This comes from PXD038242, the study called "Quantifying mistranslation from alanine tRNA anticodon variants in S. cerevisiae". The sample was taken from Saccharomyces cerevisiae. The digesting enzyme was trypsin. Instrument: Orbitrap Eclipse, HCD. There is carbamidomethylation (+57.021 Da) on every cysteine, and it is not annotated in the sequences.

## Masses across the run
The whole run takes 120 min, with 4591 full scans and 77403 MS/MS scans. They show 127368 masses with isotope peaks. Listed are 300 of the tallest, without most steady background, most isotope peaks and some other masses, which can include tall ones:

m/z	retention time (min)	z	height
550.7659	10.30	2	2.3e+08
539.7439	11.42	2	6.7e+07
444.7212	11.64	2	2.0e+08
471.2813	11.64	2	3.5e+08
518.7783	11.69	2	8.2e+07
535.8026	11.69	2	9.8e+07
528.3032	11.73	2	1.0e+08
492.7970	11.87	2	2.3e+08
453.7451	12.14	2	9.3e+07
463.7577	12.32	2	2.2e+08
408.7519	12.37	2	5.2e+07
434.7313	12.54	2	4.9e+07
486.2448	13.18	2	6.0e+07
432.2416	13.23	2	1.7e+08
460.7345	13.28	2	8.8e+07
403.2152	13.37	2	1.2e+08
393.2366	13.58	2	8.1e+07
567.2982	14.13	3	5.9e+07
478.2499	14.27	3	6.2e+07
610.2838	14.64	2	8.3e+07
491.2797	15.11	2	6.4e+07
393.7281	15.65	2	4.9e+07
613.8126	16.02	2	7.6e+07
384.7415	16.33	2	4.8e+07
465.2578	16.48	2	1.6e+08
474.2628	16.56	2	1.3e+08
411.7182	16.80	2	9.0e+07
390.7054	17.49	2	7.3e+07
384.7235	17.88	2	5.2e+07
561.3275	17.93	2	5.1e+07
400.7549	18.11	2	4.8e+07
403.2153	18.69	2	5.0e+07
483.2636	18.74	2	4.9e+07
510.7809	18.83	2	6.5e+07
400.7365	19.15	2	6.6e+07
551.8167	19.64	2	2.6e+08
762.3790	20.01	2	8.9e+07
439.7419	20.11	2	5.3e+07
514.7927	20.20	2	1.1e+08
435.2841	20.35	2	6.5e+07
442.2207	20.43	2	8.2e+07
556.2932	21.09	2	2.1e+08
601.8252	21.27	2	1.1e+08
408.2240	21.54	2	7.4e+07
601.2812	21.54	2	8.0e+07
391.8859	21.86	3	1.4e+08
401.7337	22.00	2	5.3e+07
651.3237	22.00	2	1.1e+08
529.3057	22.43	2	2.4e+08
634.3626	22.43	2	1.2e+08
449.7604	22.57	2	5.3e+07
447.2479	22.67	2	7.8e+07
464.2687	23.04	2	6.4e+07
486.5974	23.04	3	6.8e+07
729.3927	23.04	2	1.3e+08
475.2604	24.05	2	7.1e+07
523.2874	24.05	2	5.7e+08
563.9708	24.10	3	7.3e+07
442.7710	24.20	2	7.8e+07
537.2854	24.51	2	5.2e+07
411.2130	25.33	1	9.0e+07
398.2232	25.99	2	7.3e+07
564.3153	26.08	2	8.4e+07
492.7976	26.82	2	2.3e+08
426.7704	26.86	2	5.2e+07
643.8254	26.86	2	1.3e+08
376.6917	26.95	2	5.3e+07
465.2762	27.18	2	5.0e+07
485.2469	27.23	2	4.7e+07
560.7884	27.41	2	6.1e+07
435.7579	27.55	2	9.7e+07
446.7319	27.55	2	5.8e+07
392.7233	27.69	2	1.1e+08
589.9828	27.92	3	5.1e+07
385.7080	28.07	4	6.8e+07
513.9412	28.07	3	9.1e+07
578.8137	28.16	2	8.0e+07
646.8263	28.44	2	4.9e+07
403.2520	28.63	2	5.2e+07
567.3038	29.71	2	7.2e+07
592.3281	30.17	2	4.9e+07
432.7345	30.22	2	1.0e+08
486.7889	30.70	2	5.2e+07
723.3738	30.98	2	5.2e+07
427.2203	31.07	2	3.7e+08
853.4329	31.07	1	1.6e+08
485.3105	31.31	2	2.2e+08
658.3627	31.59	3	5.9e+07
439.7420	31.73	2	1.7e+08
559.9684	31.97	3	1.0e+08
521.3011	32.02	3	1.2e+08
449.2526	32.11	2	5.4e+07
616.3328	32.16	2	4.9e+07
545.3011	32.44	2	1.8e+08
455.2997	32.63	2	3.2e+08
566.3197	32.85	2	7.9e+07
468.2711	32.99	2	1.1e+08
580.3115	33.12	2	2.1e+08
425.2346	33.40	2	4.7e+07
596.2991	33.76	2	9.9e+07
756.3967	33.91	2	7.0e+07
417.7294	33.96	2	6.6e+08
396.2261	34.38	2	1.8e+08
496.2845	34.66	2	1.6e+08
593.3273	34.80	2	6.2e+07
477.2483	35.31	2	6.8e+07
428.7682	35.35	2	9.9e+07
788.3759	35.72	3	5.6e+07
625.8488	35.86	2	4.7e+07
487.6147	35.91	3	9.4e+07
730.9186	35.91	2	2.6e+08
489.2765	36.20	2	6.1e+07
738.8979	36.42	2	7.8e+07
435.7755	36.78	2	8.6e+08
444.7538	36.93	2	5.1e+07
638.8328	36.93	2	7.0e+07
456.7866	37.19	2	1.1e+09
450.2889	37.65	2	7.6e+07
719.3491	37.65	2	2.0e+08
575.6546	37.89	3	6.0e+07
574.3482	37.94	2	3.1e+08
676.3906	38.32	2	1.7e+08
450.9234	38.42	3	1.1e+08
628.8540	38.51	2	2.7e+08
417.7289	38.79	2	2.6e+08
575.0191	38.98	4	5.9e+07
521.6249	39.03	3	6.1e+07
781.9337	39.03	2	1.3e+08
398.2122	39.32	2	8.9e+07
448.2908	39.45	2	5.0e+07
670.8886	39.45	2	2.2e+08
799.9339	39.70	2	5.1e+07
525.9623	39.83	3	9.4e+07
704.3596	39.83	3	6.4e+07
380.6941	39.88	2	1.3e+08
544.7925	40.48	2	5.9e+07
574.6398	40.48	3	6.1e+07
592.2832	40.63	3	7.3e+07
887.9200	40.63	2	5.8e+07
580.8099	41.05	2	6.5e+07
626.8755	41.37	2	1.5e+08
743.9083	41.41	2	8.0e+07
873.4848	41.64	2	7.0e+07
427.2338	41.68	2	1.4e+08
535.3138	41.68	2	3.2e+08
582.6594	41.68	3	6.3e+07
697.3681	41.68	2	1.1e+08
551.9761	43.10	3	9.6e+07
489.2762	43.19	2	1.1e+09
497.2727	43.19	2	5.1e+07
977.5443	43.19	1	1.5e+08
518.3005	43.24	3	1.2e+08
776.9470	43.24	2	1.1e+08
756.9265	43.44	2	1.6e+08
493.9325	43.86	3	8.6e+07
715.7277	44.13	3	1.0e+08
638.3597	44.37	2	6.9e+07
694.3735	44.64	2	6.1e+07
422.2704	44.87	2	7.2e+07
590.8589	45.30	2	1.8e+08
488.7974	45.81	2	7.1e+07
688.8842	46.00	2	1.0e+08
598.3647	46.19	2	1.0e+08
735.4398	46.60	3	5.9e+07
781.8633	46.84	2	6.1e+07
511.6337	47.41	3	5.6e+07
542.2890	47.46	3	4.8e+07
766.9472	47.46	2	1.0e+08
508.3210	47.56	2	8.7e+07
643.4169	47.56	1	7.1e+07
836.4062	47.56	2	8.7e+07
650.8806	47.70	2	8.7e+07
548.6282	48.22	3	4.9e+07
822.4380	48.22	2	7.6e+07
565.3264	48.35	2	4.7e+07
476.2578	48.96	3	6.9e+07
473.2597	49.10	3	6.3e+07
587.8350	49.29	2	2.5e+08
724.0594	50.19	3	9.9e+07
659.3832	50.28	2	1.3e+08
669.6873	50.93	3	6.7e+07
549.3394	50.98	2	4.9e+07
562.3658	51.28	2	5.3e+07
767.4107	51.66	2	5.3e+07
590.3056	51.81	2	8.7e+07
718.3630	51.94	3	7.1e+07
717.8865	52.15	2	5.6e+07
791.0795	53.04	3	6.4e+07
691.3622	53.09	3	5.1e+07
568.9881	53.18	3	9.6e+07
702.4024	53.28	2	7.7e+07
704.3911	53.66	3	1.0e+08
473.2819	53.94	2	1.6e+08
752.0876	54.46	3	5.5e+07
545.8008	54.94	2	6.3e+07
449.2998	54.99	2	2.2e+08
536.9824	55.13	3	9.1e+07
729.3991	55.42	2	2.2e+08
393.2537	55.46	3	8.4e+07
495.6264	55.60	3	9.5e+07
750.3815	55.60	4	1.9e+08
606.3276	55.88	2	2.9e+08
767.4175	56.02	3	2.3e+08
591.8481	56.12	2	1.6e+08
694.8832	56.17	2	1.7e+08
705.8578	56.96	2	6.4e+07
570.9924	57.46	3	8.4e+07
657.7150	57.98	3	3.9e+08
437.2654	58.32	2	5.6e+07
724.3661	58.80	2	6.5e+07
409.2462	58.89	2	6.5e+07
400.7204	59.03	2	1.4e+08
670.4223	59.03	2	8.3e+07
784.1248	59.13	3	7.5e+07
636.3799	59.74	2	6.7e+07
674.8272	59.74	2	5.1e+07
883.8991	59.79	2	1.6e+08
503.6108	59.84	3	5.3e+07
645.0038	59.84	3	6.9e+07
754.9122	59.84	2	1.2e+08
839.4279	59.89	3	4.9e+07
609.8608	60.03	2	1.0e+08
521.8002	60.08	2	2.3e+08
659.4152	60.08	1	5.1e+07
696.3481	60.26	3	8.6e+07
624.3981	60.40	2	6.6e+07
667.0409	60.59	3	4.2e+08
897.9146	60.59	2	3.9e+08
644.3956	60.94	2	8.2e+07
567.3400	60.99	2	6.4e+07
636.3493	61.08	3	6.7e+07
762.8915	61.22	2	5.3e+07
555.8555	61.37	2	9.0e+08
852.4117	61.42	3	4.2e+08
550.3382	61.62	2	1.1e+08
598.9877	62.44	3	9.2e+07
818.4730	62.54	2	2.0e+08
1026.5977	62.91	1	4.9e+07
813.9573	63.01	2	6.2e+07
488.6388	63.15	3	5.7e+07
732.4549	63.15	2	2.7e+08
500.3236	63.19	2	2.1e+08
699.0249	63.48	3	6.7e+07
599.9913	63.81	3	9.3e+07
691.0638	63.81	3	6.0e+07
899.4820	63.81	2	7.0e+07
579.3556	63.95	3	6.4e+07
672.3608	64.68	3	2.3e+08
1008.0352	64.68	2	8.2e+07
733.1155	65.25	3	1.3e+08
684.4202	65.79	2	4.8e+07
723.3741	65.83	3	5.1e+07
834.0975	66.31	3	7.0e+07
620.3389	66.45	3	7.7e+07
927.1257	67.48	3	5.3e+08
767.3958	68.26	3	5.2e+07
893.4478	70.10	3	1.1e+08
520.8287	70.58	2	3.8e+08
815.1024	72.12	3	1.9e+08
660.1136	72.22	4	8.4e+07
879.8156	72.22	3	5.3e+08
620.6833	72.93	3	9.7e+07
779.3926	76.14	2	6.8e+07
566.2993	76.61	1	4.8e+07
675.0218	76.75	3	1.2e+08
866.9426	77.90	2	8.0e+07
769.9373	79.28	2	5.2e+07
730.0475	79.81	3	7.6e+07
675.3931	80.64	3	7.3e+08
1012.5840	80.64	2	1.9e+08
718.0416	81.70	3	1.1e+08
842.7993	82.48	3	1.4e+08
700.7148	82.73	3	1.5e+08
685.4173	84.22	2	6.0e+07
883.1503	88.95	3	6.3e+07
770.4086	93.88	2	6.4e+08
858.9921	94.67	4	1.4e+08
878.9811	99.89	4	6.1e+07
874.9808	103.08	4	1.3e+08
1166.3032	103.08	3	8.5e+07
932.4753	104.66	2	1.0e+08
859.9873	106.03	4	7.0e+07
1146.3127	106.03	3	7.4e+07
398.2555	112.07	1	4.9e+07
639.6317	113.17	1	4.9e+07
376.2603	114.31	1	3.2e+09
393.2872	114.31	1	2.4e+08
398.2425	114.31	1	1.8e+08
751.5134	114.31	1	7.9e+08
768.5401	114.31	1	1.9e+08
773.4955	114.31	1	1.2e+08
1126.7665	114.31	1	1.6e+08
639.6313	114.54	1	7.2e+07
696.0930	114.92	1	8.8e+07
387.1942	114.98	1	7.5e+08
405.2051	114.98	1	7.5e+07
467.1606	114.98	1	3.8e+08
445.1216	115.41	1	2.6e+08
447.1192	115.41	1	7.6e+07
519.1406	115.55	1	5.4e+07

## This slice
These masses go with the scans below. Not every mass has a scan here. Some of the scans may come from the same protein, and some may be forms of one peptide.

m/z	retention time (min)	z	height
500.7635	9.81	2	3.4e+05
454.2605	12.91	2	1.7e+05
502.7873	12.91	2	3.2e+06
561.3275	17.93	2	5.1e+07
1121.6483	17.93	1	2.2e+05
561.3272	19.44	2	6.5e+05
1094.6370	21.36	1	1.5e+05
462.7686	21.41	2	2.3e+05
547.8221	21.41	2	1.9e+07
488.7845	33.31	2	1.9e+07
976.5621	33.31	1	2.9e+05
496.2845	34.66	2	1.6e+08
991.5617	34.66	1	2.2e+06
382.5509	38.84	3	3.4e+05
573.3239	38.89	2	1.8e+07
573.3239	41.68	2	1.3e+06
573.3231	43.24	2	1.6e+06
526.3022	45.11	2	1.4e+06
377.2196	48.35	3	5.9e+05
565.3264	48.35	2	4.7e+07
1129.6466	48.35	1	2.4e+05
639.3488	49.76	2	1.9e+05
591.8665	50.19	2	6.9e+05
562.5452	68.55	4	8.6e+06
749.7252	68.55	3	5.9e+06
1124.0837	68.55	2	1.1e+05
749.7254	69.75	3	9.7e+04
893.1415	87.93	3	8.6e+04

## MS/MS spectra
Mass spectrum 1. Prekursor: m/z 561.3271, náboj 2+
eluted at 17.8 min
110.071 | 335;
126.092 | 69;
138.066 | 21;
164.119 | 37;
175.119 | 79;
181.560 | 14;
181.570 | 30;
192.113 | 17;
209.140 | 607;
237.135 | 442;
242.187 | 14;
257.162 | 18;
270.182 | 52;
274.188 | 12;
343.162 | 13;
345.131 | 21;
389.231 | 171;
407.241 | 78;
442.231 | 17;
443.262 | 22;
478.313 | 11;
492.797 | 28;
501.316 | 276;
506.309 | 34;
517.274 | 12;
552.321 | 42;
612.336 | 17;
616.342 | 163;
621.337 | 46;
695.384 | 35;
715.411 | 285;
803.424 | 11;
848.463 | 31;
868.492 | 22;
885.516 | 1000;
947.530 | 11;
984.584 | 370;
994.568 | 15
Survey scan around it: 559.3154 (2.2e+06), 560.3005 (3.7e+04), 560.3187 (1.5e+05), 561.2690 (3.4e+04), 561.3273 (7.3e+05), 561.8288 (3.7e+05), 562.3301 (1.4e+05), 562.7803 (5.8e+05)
Ranked matches:
- HVK(ac)VDGK(ac)VR, probability 90%
Protein: Small ribosomal subunit protein eS4B (RPS4B, P0CX36)
Labelled peaks: 110.071 is imm. H; 126.092 is imm. K(ac)-NH3; 175.119 is y1; 209.140 is a2; 237.135 is b2; 242.187 is int. VK(ac)-CO; 257.162 is y2-NH3; 270.182 is int. VK(ac); 274.188 is y2; 343.162 is int. DGK(ac); 389.231 is b3-H2O; 407.241 is b3; 442.231 is int. K(ac)VDG; 443.262 is y7(2+); 478.313 is a4; 492.797 is y8(2+); 501.316 is y4; 506.309 is b4; 552.321 is parent-H2O(2+); 616.342 is y5; 621.337 is b5; 715.411 is y6; 848.463 is b7; 868.492 is y7-NH3; 885.516 is y7; 947.530 is b8; 984.584 is y8

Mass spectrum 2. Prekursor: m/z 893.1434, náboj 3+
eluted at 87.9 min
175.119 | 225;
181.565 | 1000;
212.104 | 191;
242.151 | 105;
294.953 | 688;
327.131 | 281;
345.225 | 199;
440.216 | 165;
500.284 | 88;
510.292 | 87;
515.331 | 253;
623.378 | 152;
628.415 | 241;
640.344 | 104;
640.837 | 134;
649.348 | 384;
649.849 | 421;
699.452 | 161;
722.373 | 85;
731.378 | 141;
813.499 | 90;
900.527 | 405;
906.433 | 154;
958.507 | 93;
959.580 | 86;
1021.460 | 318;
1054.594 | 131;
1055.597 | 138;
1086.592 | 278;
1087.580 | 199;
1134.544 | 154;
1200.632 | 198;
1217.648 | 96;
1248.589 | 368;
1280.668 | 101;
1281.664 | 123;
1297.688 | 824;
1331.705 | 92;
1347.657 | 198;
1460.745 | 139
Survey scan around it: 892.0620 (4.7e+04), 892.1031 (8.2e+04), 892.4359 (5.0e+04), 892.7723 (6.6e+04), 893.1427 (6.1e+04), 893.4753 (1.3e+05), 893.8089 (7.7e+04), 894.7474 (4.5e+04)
Ranked matches:
- GPIELLQFGVYYPNGESNALK(ac)K(ac)R, probability 90%
Protein: Probable circularly permuted 1,3-beta-glucanase TOS1 (TOS1, P38288)
Labelled peaks: 175.119 is y1; 212.104 is int. PN; 242.151 is int. LQ; 345.225 is y2; 510.292 is b5; 515.331 is y3; 623.378 is b6; 628.415 is y4; 640.344 is y11-H2O(2+); 640.837 is y11-NH3(2+); 649.348 is y11(2+); 649.849 is y11(2+)+i; 699.452 is y5; 722.373 is y12-NH3(2+); 813.499 is y6; 900.527 is y7; 1054.594 is b10; 1055.597 is b10+i; 1086.592 is y9; 1200.632 is y10; 1217.648 is b11; 1280.668 is y11-NH3; 1281.664 is y11-NH3+i; 1297.688 is y11; 1460.745 is y12

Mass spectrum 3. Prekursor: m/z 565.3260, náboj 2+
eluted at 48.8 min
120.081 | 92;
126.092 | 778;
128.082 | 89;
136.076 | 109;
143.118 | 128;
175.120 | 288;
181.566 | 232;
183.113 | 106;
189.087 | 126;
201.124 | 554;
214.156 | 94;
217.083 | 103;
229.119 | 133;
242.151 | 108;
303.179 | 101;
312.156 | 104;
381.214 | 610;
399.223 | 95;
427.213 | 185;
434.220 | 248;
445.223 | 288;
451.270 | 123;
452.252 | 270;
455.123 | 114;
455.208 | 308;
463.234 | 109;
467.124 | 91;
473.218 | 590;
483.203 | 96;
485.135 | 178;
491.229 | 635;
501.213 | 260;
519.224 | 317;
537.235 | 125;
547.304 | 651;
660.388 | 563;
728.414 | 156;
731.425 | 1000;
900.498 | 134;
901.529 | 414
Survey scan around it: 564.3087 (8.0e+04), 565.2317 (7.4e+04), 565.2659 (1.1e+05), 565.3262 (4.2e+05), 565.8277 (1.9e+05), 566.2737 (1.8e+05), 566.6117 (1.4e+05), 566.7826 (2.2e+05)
Ranked matches:
- EVK(ac)AILMQR, probability 99%
Protein: Small ribosomal subunit protein eS4B (RPS4B, P0CX36)
Labelled peaks: 126.092 is imm. K(ac)-NH3; 143.118 is imm. K(ac); 175.120 is y1; 201.124 is a2; 214.156 is int. K(ac)A-CO; 229.119 is b2; 242.151 is int. K(ac)A; 303.179 is y2; 381.214 is b3-H2O; 399.223 is b3; 434.220 is y3; 451.270 is y7(2+); 452.252 is b4-H2O; 547.304 is y4; 660.388 is y5; 731.425 is y6; 901.529 is y7

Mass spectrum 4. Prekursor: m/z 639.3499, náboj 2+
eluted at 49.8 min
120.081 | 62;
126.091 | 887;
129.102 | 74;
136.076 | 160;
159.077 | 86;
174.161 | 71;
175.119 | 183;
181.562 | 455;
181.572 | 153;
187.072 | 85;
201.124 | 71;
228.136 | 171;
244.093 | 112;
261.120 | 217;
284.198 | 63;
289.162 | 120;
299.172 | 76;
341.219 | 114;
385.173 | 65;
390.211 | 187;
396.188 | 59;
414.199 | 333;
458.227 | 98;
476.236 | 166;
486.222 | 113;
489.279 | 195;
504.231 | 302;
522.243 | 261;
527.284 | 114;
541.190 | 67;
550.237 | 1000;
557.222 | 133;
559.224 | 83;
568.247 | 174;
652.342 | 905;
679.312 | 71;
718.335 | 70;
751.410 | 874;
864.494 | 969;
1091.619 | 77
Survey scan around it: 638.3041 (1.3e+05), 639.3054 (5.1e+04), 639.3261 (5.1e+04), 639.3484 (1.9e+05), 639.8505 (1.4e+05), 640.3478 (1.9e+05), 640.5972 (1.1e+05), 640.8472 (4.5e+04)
Ranked matches:
- DAGK(ac)LVYVTGGR, probability 99%
Protein: Small ribosomal subunit protein eS4B (RPS4B, P0CX36)
Labelled peaks: 126.091 is imm. K(ac)-NH3; 136.076 is imm. Y; 159.077 is a2; 175.119 is y1; 187.072 is b2; 201.124 is int. VT; 228.136 is int. GK(ac); 244.093 is b3; 284.198 is int. K(ac)L; 289.162 is y3; 299.172 is int. AGK(ac); 341.219 is int. GK(ac)L; 390.211 is y4; 396.188 is b4-H2O; 414.199 is b4; 489.279 is y5; 527.284 is b5; 652.342 is y6; 751.410 is y7; 864.494 is y8; 1091.619 is y10

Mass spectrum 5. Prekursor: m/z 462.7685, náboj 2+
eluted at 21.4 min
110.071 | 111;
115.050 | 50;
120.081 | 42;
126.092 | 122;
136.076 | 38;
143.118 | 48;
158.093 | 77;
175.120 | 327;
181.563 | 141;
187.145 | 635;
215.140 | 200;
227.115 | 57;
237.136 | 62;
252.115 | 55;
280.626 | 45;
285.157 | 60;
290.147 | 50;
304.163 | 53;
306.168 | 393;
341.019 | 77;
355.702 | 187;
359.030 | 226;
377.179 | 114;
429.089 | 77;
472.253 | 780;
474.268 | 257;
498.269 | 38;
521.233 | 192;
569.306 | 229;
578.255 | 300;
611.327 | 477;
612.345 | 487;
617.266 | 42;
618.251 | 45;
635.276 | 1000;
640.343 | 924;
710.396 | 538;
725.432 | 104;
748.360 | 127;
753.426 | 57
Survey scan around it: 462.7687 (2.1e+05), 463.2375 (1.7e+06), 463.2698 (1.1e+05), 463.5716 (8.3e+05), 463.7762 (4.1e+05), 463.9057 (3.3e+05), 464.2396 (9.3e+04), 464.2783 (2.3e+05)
Ranked matches:
- TIVHK(ac)ER, probability 99%
Protein: Small ribosomal subunit protein eS4B (RPS4B, P0CX36)
Labelled peaks: 110.071 is imm. H; 126.092 is imm. K(ac)-NH3; 143.118 is imm. K(ac); 158.093 is y1-NH3; 175.120 is y1; 187.145 is a2; 215.140 is b2; 304.163 is y2; 306.168 is y4(2+); 355.702 is y5(2+); 474.268 is y3; 611.327 is y4; 710.396 is y5

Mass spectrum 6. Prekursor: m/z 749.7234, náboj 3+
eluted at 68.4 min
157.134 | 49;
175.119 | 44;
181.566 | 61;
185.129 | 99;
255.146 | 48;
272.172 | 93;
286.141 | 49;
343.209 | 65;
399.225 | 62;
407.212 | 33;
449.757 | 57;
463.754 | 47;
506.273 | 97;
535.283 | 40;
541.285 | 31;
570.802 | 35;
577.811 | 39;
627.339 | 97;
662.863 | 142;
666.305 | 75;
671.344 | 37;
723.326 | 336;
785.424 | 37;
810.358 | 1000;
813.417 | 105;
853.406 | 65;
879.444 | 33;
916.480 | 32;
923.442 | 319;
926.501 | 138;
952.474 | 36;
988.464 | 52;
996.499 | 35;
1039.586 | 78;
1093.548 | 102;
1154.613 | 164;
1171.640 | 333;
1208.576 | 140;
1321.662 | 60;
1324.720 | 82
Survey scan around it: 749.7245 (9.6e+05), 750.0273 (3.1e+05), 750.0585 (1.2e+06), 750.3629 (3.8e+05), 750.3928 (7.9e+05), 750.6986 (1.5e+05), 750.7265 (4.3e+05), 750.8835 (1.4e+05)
Ranked matches:
- LAAPHHWLLDK(ac)LSGCYAPR, probability 99%
Protein: Small ribosomal subunit protein eS4B (RPS4B, P0CX36)
Labelled peaks: 157.134 is a2; 175.119 is y1; 185.129 is b2; 255.146 is y2-NH3; 272.172 is y2; 286.141 is int. DK(ac); 343.209 is y3; 399.225 is int. LDK(ac); 407.212 is b7(2+); 463.754 is b8(2+); 506.273 is y4; 577.811 is b10(2+); 627.339 is b6; 662.863 is b11(2+); 666.305 is y5; 671.344 is int. PHHWL; 723.326 is y6; 785.424 is a7; 810.358 is y7; 813.417 is b7; 879.444 is y14(2+); 923.442 is y8; 926.501 is b8; 996.499 is y16(2+); 1039.586 is b9; 1093.548 is y9; 1154.613 is b10; 1208.576 is y10; 1321.662 is y11; 1324.720 is b11

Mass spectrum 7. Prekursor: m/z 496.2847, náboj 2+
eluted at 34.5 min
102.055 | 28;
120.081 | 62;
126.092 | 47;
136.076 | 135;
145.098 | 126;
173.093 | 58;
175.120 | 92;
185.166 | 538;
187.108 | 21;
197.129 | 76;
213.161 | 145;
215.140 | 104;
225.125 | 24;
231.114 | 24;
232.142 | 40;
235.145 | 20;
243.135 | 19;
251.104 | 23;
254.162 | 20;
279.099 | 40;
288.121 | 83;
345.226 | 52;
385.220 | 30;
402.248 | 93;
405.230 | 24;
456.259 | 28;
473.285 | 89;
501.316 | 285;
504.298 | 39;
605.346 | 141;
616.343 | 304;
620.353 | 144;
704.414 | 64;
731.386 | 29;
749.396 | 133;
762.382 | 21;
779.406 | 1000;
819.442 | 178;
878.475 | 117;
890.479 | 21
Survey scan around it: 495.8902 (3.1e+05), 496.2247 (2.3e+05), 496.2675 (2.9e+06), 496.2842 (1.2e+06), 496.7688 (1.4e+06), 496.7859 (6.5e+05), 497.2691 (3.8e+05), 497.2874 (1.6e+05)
Ranked matches:
- LVYDVK(ac)GR, probability 99%
Protein: Small ribosomal subunit protein eS4B (RPS4B, P0CX36)
Labelled peaks: 126.092 is imm. K(ac)-NH3; 136.076 is imm. Y; 175.120 is y1; 185.166 is a2; 213.161 is b2; 232.142 is y2; 251.104 is int. YD-CO; 279.099 is int. YD; 385.220 is y3-NH3; 402.248 is y3; 501.316 is y4; 616.343 is y5; 762.382 is y6-NH3; 779.406 is y6; 878.475 is y7

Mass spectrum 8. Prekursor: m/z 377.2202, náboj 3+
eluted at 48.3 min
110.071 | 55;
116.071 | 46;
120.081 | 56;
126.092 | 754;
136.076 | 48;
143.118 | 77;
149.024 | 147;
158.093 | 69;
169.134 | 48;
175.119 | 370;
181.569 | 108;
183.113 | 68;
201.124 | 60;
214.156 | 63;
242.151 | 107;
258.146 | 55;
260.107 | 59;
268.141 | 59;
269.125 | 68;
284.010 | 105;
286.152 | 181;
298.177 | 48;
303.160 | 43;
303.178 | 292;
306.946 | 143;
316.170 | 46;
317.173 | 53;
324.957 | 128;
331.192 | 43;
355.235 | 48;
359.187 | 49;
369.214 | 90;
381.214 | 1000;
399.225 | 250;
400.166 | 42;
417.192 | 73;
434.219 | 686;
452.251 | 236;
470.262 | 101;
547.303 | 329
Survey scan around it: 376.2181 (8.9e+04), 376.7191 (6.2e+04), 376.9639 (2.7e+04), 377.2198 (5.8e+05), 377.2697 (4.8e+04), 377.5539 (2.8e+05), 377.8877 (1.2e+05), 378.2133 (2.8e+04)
The same neutral mass as scan 3, in a different charge state and at about the same time. The peaks in common include that scan's b3, y1, y2, y3 and y4.
Ranked matches:
- EVK(ac)AILMQR, probability 95%
Protein: Small ribosomal subunit protein eS4B (RPS4B, P0CX36)
Labelled peaks: 126.092 is imm. K(ac)-NH3; 143.118 is imm. K(ac); 158.093 is y1-NH3; 175.119 is y1; 201.124 is a2; 214.156 is int. K(ac)A-CO; 242.151 is int. K(ac)A; 260.107 is int. MQ; 286.152 is y2-NH3; 303.178 is y2; 355.235 is int. K(ac)AI; 381.214 is b3-H2O; 399.225 is b3; 417.192 is y3-NH3; 434.219 is y3; 452.251 is b4-H2O; 470.262 is b4; 547.303 is y4

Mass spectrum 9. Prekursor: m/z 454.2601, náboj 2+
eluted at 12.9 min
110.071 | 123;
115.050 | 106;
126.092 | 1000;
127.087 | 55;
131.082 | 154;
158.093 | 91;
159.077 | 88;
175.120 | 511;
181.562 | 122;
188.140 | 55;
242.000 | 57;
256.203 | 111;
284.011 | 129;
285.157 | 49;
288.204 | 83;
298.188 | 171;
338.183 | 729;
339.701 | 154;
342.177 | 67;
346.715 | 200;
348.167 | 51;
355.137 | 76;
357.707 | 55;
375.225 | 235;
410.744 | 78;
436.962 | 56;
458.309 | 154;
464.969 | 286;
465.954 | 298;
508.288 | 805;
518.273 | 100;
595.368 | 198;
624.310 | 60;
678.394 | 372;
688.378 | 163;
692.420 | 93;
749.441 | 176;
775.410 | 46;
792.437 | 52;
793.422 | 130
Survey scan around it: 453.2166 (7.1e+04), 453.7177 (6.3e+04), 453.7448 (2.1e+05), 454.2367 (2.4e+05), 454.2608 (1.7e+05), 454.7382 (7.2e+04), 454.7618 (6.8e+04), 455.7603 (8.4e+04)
Ranked matches:
- SAGPHK(ac)LR, probability 99%
Protein: Small ribosomal subunit protein eS4B (RPS4B, P0CX36)
Labelled peaks: 110.071 is imm. H; 126.092 is imm. K(ac)-NH3; 131.082 is a2; 158.093 is y1-NH3; 159.077 is b2; 175.120 is y1; 288.204 is y2; 298.188 is y4(2+); 346.715 is y5(2+); 375.225 is y6(2+); 410.744 is y7(2+); 458.309 is y3; 595.368 is y4; 692.420 is y5; 749.441 is y6

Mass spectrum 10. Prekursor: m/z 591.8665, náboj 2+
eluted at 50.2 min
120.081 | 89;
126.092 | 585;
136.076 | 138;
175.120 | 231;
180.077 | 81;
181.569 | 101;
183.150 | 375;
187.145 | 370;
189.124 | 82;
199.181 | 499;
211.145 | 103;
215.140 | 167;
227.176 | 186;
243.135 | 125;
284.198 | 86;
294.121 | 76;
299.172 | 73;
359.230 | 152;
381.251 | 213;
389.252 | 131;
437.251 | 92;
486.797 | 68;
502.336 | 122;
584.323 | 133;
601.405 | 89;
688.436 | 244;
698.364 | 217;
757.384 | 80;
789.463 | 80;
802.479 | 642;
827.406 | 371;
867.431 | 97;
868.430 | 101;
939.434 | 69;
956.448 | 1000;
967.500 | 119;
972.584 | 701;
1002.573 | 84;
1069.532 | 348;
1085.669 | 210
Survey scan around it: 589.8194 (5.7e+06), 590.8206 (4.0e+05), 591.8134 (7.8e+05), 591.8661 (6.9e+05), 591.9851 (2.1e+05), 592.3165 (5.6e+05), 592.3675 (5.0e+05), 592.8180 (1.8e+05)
Ranked matches:
- PLK(ac)NSVITIR, probability 99%
Protein: Altered inheritance rate of mitochondria protein 29 (AIM29, P36154)
Labelled peaks: 126.092 is imm. K(ac)-NH3; 175.120 is y1; 183.150 is a2; 211.145 is b2; 381.251 is b3; 389.252 is y3; 486.797 is y8(2+); 502.336 is y4; 601.405 is y5; 688.436 is y6; 802.479 is y7; 972.584 is y8; 1085.669 is y9

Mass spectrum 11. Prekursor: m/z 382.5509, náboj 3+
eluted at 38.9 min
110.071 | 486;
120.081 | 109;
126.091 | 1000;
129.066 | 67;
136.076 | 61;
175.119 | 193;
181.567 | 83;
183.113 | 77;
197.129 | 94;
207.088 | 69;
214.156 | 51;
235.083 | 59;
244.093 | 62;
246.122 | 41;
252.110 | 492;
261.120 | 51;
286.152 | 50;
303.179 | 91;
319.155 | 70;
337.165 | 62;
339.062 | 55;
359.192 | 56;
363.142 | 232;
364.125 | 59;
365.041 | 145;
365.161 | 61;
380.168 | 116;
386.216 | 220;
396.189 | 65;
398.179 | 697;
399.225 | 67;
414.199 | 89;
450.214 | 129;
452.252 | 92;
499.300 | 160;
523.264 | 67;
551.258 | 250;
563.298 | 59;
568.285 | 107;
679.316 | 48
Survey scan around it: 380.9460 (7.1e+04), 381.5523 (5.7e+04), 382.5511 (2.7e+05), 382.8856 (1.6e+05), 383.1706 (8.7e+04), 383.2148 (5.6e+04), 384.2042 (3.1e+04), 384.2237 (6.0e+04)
Compared with scan 8, this peptide measures about 15.99 Da heavier. The peaks in common include that scan's b3, y1 and y2. Shifted by that mass: scan 8's y3 to 450.214, y4 to 563.298.
Ranked matches:
- EVK(ac)AILM(ox)QR, probability 90%
Protein: Small ribosomal subunit protein eS4B (RPS4B, P0CX36)
Labelled peaks: 126.091 is imm. K(ac)-NH3; 175.119 is y1; 286.152 is y2-NH3; 303.179 is y2; 386.216 is y3-CH4SO; 399.225 is b3; 450.214 is y3; 452.252 is b4-H2O; 499.300 is y4-CH4SO; 563.298 is y4

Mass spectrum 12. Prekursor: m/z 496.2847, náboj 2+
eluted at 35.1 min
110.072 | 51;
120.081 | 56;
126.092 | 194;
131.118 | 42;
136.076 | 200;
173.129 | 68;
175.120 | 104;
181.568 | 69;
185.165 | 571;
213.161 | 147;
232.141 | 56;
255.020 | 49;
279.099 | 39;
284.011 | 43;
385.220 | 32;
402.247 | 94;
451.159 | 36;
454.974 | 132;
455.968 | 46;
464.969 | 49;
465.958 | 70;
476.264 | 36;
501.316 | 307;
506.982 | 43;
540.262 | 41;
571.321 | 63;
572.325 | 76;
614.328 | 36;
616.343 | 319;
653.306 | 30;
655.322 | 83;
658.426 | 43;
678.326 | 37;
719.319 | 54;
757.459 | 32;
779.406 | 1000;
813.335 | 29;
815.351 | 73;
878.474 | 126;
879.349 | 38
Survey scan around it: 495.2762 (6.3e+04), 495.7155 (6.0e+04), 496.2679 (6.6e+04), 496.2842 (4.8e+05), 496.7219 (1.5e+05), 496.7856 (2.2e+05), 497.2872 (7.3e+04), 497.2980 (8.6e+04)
The same precursor as scan 7. The peaks in common include that scan's b2, y1, y2, y3, y4, y5, y6 and y7.
Ranked matches:
- LVYDVK(ac)GR, probability 99%
Protein: Small ribosomal subunit protein eS4B (RPS4B, P0CX36)
Labelled peaks: 126.092 is imm. K(ac)-NH3; 136.076 is imm. Y; 175.120 is y1; 185.165 is a2; 213.161 is b2; 232.141 is y2; 279.099 is int. YD; 385.220 is y3-NH3; 402.247 is y3; 501.316 is y4; 616.343 is y5; 779.406 is y6; 878.474 is y7

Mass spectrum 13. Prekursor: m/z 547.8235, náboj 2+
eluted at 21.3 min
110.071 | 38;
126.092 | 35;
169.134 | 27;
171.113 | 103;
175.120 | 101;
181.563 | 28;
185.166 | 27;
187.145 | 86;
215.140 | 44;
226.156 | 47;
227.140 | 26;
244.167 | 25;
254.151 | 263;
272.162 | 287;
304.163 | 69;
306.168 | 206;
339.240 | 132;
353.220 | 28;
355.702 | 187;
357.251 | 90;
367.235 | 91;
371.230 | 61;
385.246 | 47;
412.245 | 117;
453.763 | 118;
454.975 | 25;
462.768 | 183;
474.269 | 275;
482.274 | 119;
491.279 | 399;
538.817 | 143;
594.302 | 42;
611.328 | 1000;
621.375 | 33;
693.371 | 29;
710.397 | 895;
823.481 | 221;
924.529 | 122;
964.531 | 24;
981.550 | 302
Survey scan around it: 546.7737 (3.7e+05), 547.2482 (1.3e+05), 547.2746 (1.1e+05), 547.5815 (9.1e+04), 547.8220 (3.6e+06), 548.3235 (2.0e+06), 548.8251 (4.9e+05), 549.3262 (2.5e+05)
Relative to scan 5, this peptide measures about 170.11 Da heavier. The two peak together, so the shorter may have broken off the longer in the ion source. Recurring here: scan 5's y1, y2, y3, y4, y4(2+), y5 and y5(2+). Moved by the same mass: scan 5's b2 to 385.246 (b4 here).
Ranked matches:
- IGTIVHK(ac)ER, probability 99%
Protein: Small ribosomal subunit protein eS4B (RPS4B, P0CX36)
Labelled peaks: 110.071 is imm. H; 126.092 is imm. K(ac)-NH3; 171.113 is b2; 175.120 is y1; 187.145 is int. TI-CO; 215.140 is int. TI; 244.167 is a3; 254.151 is b3-H2O; 272.162 is b3; 304.163 is y2; 306.168 is y4(2+); 355.702 is y5(2+); 357.251 is a4; 367.235 is b4-H2O; 371.230 is int. GTIV; 385.246 is b4; 412.245 is y6(2+); 453.763 is y7-H2O(2+); 462.768 is y7(2+); 474.269 is y3; 482.274 is y8-H2O(2+); 491.279 is y8(2+); 538.817 is parent-H2O(2+); 594.302 is y4-NH3; 611.328 is y4; 621.375 is b6; 693.371 is y5-NH3; 710.397 is y5; 823.481 is y6; 924.529 is y7; 964.531 is y8-NH3; 981.550 is y8

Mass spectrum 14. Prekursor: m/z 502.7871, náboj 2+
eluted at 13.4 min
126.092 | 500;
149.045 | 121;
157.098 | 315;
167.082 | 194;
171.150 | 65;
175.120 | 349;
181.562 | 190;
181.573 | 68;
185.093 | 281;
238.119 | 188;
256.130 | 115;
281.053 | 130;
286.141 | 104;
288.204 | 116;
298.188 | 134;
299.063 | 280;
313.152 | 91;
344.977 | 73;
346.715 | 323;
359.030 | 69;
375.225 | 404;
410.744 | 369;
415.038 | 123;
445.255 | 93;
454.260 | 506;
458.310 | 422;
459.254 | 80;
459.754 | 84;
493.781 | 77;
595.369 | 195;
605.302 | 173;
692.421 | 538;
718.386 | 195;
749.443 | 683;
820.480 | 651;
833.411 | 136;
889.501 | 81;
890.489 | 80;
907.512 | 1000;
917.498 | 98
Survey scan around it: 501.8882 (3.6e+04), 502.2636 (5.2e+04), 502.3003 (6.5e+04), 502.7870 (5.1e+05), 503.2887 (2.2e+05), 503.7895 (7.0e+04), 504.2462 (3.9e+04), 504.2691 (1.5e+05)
Against scan 9, the neutral mass is about 97.05 Da heavier. The two peak together, so the shorter may have broken off the longer in the ion source. Shared peaks include scan 9's y3, y4, y4(2+), y5, y5(2+), y6, y6(2+) and y7(2+). Shifted by that mass: scan 9's b2 to 256.130 (b3 here).
Ranked matches:
- PSAGPHK(ac)LR, probability 99%
Protein: Small ribosomal subunit protein eS4B (RPS4B, P0CX36)
Labelled peaks: 126.092 is imm. K(ac)-NH3; 157.098 is a2; 167.082 is b2-H2O; 175.120 is y1; 185.093 is b2; 238.119 is b3-H2O; 256.130 is b3; 288.204 is y2; 298.188 is y4(2+); 313.152 is b4; 346.715 is y5(2+); 375.225 is y6(2+); 410.744 is y7(2+); 445.255 is y8-H2O(2+); 454.260 is y8(2+); 458.310 is y3; 493.781 is parent-H2O(2+); 595.369 is y4; 692.421 is y5; 749.443 is y6; 820.480 is y7; 889.501 is y8-H2O; 890.489 is y8-NH3; 907.512 is y8

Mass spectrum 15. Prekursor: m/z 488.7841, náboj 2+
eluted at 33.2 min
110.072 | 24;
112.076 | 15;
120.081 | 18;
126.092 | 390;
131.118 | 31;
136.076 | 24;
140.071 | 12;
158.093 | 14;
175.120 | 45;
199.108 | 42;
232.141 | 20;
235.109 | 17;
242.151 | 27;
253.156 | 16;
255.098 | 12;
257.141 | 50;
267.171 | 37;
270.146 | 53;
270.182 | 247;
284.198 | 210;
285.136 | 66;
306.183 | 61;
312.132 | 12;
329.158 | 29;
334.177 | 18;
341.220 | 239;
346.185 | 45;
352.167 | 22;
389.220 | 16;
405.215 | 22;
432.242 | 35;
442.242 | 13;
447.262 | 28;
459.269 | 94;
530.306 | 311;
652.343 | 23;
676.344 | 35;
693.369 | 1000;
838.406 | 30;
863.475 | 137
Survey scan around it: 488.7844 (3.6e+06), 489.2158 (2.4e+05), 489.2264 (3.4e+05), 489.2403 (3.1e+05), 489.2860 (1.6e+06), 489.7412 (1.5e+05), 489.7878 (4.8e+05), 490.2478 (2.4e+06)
Ranked matches:
- LK(ac)YALNGR, probability 99%
Protein: Small ribosomal subunit protein eS4B (RPS4B, P0CX36)
Labelled peaks: 126.092 is imm. K(ac)-NH3; 136.076 is imm. Y; 158.093 is y1-NH3; 175.120 is y1; 232.141 is y2; 235.109 is int. YA; 257.141 is y5-NH3(2+); 267.171 is b2-NH3; 284.198 is b2; 306.183 is int. K(ac)Y-CO; 329.158 is y3-NH3; 334.177 is int. K(ac)Y; 346.185 is y3; 405.215 is int. K(ac)YA; 432.242 is y7(2+); 442.242 is y4-NH3; 447.262 is b3; 459.269 is y4; 530.306 is y5; 676.344 is y6-NH3; 693.369 is y6; 863.475 is y7

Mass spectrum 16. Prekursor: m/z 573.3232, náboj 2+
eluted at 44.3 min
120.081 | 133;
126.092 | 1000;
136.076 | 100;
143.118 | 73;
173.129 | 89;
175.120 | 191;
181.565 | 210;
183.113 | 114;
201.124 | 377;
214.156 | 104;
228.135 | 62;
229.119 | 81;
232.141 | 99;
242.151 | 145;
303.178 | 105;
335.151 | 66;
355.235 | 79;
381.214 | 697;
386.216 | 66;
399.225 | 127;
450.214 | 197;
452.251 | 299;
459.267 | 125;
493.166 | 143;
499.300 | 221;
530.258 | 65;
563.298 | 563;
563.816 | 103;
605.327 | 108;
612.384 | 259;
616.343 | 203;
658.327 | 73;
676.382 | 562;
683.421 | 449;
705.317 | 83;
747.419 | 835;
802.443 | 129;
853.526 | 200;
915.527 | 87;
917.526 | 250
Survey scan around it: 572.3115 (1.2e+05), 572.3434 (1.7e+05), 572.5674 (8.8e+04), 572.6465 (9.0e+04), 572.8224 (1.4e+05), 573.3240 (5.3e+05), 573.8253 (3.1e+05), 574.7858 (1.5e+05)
The same neutral mass as scan 11, at another charge, but 5 min later. Shared peaks include that scan's b3, y1, y2, y3 and y4.
Ranked matches:
- EVK(ac)AILM(ox)QR, probability 99%
Protein: Small ribosomal subunit protein eS4B (RPS4B, P0CX36)
Labelled peaks: 126.092 is imm. K(ac)-NH3; 143.118 is imm. K(ac); 175.120 is y1; 201.124 is a2; 214.156 is int. K(ac)A-CO; 229.119 is b2; 242.151 is int. K(ac)A; 303.178 is y2; 355.235 is int. K(ac)AI; 381.214 is b3-H2O; 386.216 is y3-CH4SO; 399.225 is b3; 450.214 is y3; 452.251 is b4-H2O; 459.267 is y7(2+); 499.300 is y4-CH4SO; 563.298 is y4; 612.384 is y5-CH4SO; 676.382 is y5; 683.421 is y6-CH4SO; 747.419 is y6; 853.526 is y7-CH4SO; 917.526 is y7

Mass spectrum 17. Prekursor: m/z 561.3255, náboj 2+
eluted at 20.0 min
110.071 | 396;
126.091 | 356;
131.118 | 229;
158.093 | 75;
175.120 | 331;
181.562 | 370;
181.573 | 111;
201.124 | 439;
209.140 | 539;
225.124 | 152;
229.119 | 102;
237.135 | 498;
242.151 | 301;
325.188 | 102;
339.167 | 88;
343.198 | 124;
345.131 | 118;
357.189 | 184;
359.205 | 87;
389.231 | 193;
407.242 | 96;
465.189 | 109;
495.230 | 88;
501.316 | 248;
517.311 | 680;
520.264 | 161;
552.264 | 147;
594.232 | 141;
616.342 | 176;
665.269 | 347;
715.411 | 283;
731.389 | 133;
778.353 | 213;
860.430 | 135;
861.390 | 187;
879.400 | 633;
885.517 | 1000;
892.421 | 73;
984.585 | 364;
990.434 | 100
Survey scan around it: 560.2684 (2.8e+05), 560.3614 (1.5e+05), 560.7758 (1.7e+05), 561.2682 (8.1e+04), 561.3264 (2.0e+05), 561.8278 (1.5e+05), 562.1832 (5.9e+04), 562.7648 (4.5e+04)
Same precursor as scan 1, but 2 min later. Recurring here: scan 1's b2, b3, y1, y4, y5, y6, y7 and y8.
Ranked matches:
- HVK(ac)VDGK(ac)VR, probability 90%
Protein: Small ribosomal subunit protein eS4B (RPS4B, P0CX36)
Labelled peaks: 110.071 is imm. H; 126.091 is imm. K(ac)-NH3; 158.093 is y1-NH3; 175.120 is y1; 209.140 is a2; 237.135 is b2; 389.231 is b3-H2O; 407.242 is b3; 501.316 is y4; 616.342 is y5; 715.411 is y6; 885.517 is y7; 984.585 is y8

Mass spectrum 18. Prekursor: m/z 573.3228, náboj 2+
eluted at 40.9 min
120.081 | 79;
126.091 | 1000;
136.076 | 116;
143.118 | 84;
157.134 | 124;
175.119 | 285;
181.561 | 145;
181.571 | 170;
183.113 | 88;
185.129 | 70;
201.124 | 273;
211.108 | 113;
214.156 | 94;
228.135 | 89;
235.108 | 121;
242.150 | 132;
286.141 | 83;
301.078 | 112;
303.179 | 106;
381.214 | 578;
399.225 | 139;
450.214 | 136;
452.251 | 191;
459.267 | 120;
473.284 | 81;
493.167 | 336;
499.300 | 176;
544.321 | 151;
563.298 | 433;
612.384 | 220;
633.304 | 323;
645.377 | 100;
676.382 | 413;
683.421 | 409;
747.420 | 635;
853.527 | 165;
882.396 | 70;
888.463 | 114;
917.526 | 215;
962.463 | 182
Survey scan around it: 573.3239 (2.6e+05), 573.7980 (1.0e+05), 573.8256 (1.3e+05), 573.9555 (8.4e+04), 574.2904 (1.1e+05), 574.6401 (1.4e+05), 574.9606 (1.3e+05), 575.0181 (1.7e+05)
The same neutral mass as scan 11, at another charge, but 2 min later. Recurring here: scan 11's b3, y1, y2, y3 and y4.
Ranked matches:
- EVK(ac)AILM(ox)QR, probability 99%
Protein: Small ribosomal subunit protein eS4B (RPS4B, P0CX36)
Labelled peaks: 126.091 is imm. K(ac)-NH3; 143.118 is imm. K(ac); 157.134 is int. AI-CO; 175.119 is y1; 185.129 is int. AI; 201.124 is a2; 211.108 is b2-H2O; 214.156 is int. K(ac)A-CO; 242.150 is int. K(ac)A; 303.179 is y2; 381.214 is b3-H2O; 399.225 is b3; 450.214 is y3; 452.251 is b4-H2O; 459.267 is y7(2+); 499.300 is y4-CH4SO; 563.298 is y4; 612.384 is y5-CH4SO; 676.382 is y5; 683.421 is y6-CH4SO; 747.420 is y6; 853.527 is y7-CH4SO; 917.526 is y7

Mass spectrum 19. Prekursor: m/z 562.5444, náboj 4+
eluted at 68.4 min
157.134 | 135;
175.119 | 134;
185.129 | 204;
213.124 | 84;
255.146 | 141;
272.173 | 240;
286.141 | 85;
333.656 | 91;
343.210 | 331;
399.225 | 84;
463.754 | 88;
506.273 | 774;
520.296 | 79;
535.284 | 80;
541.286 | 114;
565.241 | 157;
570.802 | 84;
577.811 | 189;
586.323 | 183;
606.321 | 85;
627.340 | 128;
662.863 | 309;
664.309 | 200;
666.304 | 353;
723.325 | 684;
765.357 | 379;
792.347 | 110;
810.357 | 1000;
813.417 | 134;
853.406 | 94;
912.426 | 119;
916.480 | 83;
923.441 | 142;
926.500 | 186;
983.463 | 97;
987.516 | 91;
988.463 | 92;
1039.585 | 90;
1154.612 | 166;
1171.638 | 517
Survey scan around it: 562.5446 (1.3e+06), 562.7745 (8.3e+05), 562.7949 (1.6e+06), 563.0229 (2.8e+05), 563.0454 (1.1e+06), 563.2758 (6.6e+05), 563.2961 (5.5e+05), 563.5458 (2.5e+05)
The same neutral mass as scan 6, at another charge and at about the same time. The peaks in common include that scan's y1, y2, y3, y4, y5, y6, y7 and y8.
Ranked matches:
- LAAPHHWLLDK(ac)LSGCYAPR, probability 99%
Protein: Small ribosomal subunit protein eS4B (RPS4B, P0CX36)
Labelled peaks: 157.134 is a2; 175.119 is y1; 185.129 is b2; 255.146 is y2-NH3; 272.173 is y2; 286.141 is int. DK(ac); 333.656 is y5(2+); 343.210 is y3; 399.225 is int. LDK(ac); 463.754 is b8(2+); 506.273 is y4; 520.296 is b9(2+); 577.811 is b10(2+); 627.340 is b6; 662.863 is b11(2+); 666.304 is y5; 723.325 is y6; 792.347 is y7-H2O; 810.357 is y7; 813.417 is b7; 923.441 is y8; 926.500 is b8; 1039.585 is b9; 1154.612 is b10

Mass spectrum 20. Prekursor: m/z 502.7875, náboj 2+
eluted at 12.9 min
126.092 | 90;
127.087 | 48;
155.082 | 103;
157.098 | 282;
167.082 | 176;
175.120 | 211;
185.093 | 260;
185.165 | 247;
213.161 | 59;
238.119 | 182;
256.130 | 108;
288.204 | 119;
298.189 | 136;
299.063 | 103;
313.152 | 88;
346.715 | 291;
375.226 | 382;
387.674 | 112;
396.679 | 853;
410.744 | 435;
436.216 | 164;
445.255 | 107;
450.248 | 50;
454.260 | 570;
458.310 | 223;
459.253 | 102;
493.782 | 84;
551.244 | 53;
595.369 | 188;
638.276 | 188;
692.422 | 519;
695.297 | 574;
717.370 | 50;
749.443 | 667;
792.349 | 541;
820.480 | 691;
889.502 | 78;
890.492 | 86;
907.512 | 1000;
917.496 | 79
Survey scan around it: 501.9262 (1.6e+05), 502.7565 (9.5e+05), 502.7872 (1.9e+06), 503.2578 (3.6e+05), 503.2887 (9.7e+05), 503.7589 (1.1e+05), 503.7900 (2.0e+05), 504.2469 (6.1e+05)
The same precursor as scan 14. The peaks in common include scan 14's y5, y5(2+), y6, y6(2+), y7, y7(2+), y8 and y8(2+).
Ranked matches:
- PSAGPHK(ac)LR, probability 99%
Protein: Small ribosomal subunit protein eS4B (RPS4B, P0CX36)
Labelled peaks: 126.092 is imm. K(ac)-NH3; 127.087 is int. GP-CO; 155.082 is int. GP; 157.098 is a2; 167.082 is b2-H2O; 175.120 is y1; 185.093 is b2; 238.119 is b3-H2O; 256.130 is b3; 288.204 is y2; 298.189 is y4(2+); 313.152 is b4; 346.715 is y5(2+); 375.226 is y6(2+); 410.744 is y7(2+); 445.255 is y8-H2O(2+); 454.260 is y8(2+); 458.310 is y3; 493.782 is parent-H2O(2+); 595.369 is y4; 692.422 is y5; 717.370 is b7; 749.443 is y6; 820.480 is y7; 889.502 is y8-H2O; 890.492 is y8-NH3; 907.512 is y8

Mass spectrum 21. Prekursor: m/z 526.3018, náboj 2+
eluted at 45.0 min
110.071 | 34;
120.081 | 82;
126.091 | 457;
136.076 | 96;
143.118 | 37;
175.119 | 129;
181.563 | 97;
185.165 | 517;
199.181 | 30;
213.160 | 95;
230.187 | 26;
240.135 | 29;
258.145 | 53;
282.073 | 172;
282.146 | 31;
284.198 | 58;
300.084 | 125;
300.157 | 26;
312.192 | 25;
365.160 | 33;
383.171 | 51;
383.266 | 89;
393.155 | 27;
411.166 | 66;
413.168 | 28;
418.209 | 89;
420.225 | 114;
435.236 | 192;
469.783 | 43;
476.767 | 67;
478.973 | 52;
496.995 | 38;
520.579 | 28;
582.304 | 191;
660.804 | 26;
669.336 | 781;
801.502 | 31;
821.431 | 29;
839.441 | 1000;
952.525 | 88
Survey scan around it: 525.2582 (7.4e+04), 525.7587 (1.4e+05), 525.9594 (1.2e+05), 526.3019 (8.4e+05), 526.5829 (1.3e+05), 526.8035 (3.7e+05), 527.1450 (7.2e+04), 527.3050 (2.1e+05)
Ranked matches:
- VIK(ac)SFPYR, probability 99%
Protein: Altered inheritance rate of mitochondria protein 29 (AIM29, P36154)
Labelled peaks: 120.081 is imm. F; 126.091 is imm. K(ac)-NH3; 136.076 is imm. Y; 143.118 is imm. K(ac); 175.119 is y1; 185.165 is a2; 213.160 is b2; 240.135 is int. K(ac)S-H2O; 258.145 is int. K(ac)S; 284.198 is int. IK(ac); 383.266 is b3; 418.209 is y3-NH3; 420.225 is y6(2+); 435.236 is y3; 476.767 is y7(2+); 582.304 is y4; 669.336 is y5; 821.431 is y6-H2O; 839.441 is y6; 952.525 is y7

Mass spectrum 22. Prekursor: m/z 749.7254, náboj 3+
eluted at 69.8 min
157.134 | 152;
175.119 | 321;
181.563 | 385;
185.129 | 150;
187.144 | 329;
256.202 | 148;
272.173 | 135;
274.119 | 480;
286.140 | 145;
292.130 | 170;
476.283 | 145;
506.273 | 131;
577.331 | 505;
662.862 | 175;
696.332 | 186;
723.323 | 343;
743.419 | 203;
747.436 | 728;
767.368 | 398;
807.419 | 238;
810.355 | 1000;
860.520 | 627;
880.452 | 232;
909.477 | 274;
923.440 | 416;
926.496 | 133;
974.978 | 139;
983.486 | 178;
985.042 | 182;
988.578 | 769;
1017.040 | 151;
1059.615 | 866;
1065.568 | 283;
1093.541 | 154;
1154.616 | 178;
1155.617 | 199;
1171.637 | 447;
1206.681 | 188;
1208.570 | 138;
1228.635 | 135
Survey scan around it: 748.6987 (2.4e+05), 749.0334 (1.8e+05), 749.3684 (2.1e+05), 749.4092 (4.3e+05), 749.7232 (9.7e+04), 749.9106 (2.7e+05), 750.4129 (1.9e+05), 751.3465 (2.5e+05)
Same neutral mass as scan 19, in a different charge state. Recurring here: scan 19's b10, b11(2+), y1, y2, y4, y6, y7 and y8.
Ranked matches:
- LAAPHHWLLDK(ac)LSGCYAPR, probability 99%
Protein: Small ribosomal subunit protein eS4B (RPS4B, P0CX36)
Labelled peaks: 157.134 is a2; 175.119 is y1; 185.129 is b2; 272.173 is y2; 506.273 is y4; 662.862 is b11(2+); 723.323 is y6; 810.355 is y7; 923.440 is y8; 926.496 is b8; 1093.541 is y9; 1154.616 is b10; 1155.617 is b10+i; 1208.570 is y10

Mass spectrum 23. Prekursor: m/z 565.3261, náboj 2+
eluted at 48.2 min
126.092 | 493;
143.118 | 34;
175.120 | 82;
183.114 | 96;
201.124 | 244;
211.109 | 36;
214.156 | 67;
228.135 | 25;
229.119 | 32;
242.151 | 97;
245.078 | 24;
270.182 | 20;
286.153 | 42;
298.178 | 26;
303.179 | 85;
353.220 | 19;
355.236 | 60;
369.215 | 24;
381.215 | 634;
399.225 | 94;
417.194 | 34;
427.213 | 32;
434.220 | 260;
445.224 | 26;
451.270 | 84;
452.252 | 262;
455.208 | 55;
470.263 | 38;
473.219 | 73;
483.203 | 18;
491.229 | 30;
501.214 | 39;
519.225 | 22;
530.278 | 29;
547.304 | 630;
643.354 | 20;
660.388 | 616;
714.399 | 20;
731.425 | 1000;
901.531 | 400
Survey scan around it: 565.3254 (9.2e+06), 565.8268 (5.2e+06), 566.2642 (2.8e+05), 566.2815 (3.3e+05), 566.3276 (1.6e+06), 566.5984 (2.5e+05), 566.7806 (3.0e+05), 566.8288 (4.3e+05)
Same precursor as scan 3. Shared peaks include scan 3's y1, y2, y3, y4, y5, y6, y7 and y7(2+).
Ranked matches:
- EVK(ac)AILMQR, probability 99%
Protein: Small ribosomal subunit protein eS4B (RPS4B, P0CX36)
Labelled peaks: 126.092 is imm. K(ac)-NH3; 143.118 is imm. K(ac); 175.120 is y1; 201.124 is a2; 211.109 is b2-H2O; 214.156 is int. K(ac)A-CO; 229.119 is b2; 242.151 is int. K(ac)A; 270.182 is int. VK(ac); 286.153 is y2-NH3; 303.179 is y2; 355.236 is int. K(ac)AI; 381.215 is b3-H2O; 399.225 is b3; 417.194 is y3-NH3; 434.220 is y3; 451.270 is y7(2+); 452.252 is b4-H2O; 470.263 is b4; 530.278 is y4-NH3; 547.304 is y4; 660.388 is y5; 714.399 is y6-NH3; 731.425 is y6; 901.531 is y7

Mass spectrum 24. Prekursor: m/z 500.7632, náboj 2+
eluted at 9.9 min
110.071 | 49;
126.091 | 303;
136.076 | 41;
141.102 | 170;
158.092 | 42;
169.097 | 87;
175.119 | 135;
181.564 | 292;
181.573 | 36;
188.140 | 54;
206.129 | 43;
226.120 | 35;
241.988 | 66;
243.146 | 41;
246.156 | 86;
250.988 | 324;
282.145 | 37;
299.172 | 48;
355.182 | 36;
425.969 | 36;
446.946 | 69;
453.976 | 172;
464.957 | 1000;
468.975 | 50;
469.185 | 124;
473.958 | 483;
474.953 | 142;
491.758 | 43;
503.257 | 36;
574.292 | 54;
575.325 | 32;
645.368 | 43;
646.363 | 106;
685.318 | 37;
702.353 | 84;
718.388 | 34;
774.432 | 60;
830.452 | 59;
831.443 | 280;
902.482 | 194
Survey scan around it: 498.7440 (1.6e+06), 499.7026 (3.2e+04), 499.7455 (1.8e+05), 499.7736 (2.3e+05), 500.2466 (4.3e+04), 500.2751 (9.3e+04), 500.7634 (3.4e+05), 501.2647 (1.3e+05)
Ranked matches:
- (ac)-QKQAAADAR, probability 55%
- QK(ac)QAAADAR, probability 30%
Same sequence; the site is what is uncertain.
Protein: SERF-like protein YDL085C-A (YDL085C-A, Q3E7B7)
Labelled peaks for the leading candidate: 158.092 is y1-NH3; 175.119 is y1; 246.156 is y2; 282.145 is b2-NH3; 299.172 is b2; 491.758 is parent-H2O(2+); 503.257 is y5; 574.292 is y6; 702.353 is y7; 830.452 is y8

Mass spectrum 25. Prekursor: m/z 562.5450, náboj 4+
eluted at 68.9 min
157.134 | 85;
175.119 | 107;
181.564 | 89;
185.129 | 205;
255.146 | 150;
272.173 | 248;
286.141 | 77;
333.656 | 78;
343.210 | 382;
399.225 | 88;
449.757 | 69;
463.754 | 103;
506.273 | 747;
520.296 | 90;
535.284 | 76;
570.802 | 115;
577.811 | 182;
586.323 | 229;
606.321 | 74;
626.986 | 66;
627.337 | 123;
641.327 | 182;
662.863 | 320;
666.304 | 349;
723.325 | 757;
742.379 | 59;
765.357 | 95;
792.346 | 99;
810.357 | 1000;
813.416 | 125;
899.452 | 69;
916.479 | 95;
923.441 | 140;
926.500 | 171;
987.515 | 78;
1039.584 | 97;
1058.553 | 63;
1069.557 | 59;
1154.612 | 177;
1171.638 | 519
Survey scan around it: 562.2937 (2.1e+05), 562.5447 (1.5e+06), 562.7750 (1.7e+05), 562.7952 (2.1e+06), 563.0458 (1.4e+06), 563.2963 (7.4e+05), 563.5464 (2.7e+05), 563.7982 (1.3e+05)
The same precursor as scan 19. Recurring here: that scan's y2, y3, y4, y5, y5(2+), y6, y7 and y8.
Ranked matches:
- LAAPHHWLLDK(ac)LSGCYAPR, probability 99%
Protein: Small ribosomal subunit protein eS4B (RPS4B, P0CX36)
Labelled peaks: 157.134 is a2; 175.119 is y1; 185.129 is b2; 255.146 is y2-NH3; 272.173 is y2; 286.141 is int. DK(ac); 333.656 is y5(2+); 343.210 is y3; 399.225 is int. LDK(ac); 463.754 is b8(2+); 506.273 is y4; 520.296 is b9(2+); 577.811 is b10(2+); 627.337 is b6; 662.863 is b11(2+); 666.304 is y5; 723.325 is y6; 792.346 is y7-H2O; 810.357 is y7; 813.416 is b7; 923.441 is y8; 926.500 is b8; 1039.584 is b9; 1154.612 is b10

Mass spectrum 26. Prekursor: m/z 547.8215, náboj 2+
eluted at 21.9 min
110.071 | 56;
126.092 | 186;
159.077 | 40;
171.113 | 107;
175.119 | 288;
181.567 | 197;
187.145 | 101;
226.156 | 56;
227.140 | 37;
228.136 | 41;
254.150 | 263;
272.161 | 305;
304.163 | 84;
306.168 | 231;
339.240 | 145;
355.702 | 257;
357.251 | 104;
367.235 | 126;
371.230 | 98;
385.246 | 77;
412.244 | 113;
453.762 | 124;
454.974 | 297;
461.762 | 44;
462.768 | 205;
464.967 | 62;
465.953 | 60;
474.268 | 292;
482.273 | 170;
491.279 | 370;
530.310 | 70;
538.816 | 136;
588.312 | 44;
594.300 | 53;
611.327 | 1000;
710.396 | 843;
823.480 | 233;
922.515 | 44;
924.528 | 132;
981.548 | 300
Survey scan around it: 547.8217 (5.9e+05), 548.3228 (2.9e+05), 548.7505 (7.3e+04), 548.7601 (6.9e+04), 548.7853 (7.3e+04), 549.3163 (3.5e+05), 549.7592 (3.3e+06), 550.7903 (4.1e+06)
The same precursor as scan 13. Shared peaks include that scan's y5, y5(2+), y6, y6(2+), y7, y7(2+), y8 and y8(2+).
Ranked matches:
- IGTIVHK(ac)ER, probability 99%
Protein: Small ribosomal subunit protein eS4B (RPS4B, P0CX36)
Labelled peaks: 110.071 is imm. H; 126.092 is imm. K(ac)-NH3; 159.077 is int. GT; 171.113 is b2; 175.119 is y1; 254.150 is b3-H2O; 272.161 is b3; 304.163 is y2; 306.168 is y4(2+); 355.702 is y5(2+); 357.251 is a4; 367.235 is b4-H2O; 371.230 is int. GTIV; 385.246 is b4; 412.244 is y6(2+); 453.762 is y7-H2O(2+); 462.768 is y7(2+); 474.268 is y3; 482.273 is y8-H2O(2+); 491.279 is y8(2+); 538.816 is parent-H2O(2+); 594.300 is y4-NH3; 611.327 is y4; 710.396 is y5; 823.480 is y6; 924.528 is y7; 981.548 is y8

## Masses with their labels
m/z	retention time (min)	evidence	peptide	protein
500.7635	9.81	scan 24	(ac)-QKQAAADAR (site uncertain)	YDL085C-A
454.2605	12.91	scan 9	SAGPHK(ac)LR	RPS4B
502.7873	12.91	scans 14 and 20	PSAGPHK(ac)LR	RPS4B
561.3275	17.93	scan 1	HVK(ac)VDGK(ac)VR	RPS4B
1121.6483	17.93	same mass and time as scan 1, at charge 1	HVK(ac)VDGK(ac)VR	RPS4B
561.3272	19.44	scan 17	HVK(ac)VDGK(ac)VR	RPS4B
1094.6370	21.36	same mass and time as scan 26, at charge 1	IGTIVHK(ac)ER	RPS4B
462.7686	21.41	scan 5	TIVHK(ac)ER	RPS4B
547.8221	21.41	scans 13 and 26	IGTIVHK(ac)ER	RPS4B
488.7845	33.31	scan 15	LK(ac)YALNGR	RPS4B
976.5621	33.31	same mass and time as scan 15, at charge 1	LK(ac)YALNGR	RPS4B
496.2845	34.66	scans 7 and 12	LVYDVK(ac)GR	RPS4B
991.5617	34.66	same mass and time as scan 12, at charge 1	LVYDVK(ac)GR	RPS4B
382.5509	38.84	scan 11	EVK(ac)AILM(ox)QR	RPS4B
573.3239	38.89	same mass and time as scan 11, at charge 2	EVK(ac)AILM(ox)QR	RPS4B
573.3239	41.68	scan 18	EVK(ac)AILM(ox)QR	RPS4B
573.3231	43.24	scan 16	EVK(ac)AILM(ox)QR	RPS4B
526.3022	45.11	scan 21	VIK(ac)SFPYR	AIM29
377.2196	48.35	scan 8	EVK(ac)AILMQR	RPS4B
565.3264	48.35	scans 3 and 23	EVK(ac)AILMQR	RPS4B
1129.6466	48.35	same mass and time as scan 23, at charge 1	EVK(ac)AILMQR	RPS4B
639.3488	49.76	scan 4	DAGK(ac)LVYVTGGR	RPS4B
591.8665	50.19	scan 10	PLK(ac)NSVITIR	AIM29
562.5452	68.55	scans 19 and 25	LAAPHHWLLDK(ac)LSGCYAPR	RPS4B
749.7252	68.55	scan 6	LAAPHHWLLDK(ac)LSGCYAPR	RPS4B
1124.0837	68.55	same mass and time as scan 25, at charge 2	LAAPHHWLLDK(ac)LSGCYAPR	RPS4B
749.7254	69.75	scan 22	LAAPHHWLLDK(ac)LSGCYAPR	RPS4B
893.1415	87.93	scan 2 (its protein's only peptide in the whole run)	GPIELLQFGVYYPNGESNALK(ac)K(ac)R	TOS1 (rests on one peptide)

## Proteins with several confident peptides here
- Scans 1, 3, 4, 5, 6, 7, 8, 9, 11, 12, 13, 14, 15, 16, 17, 18, 19, 20, 22, 23, 25 and 26: 10 peptides of Small ribosomal subunit protein eS4B (RPS4B, P0CX36). These scans cover residues 12-39, 52-77, 101-108, 176-187 and 192-200 of its 261 residues.
- Scans 10 and 21: 2 peptides of Altered inheritance rate of mitochondria protein 29 (AIM29, P36154). These scans cover residues 28-45 of its 155 residues.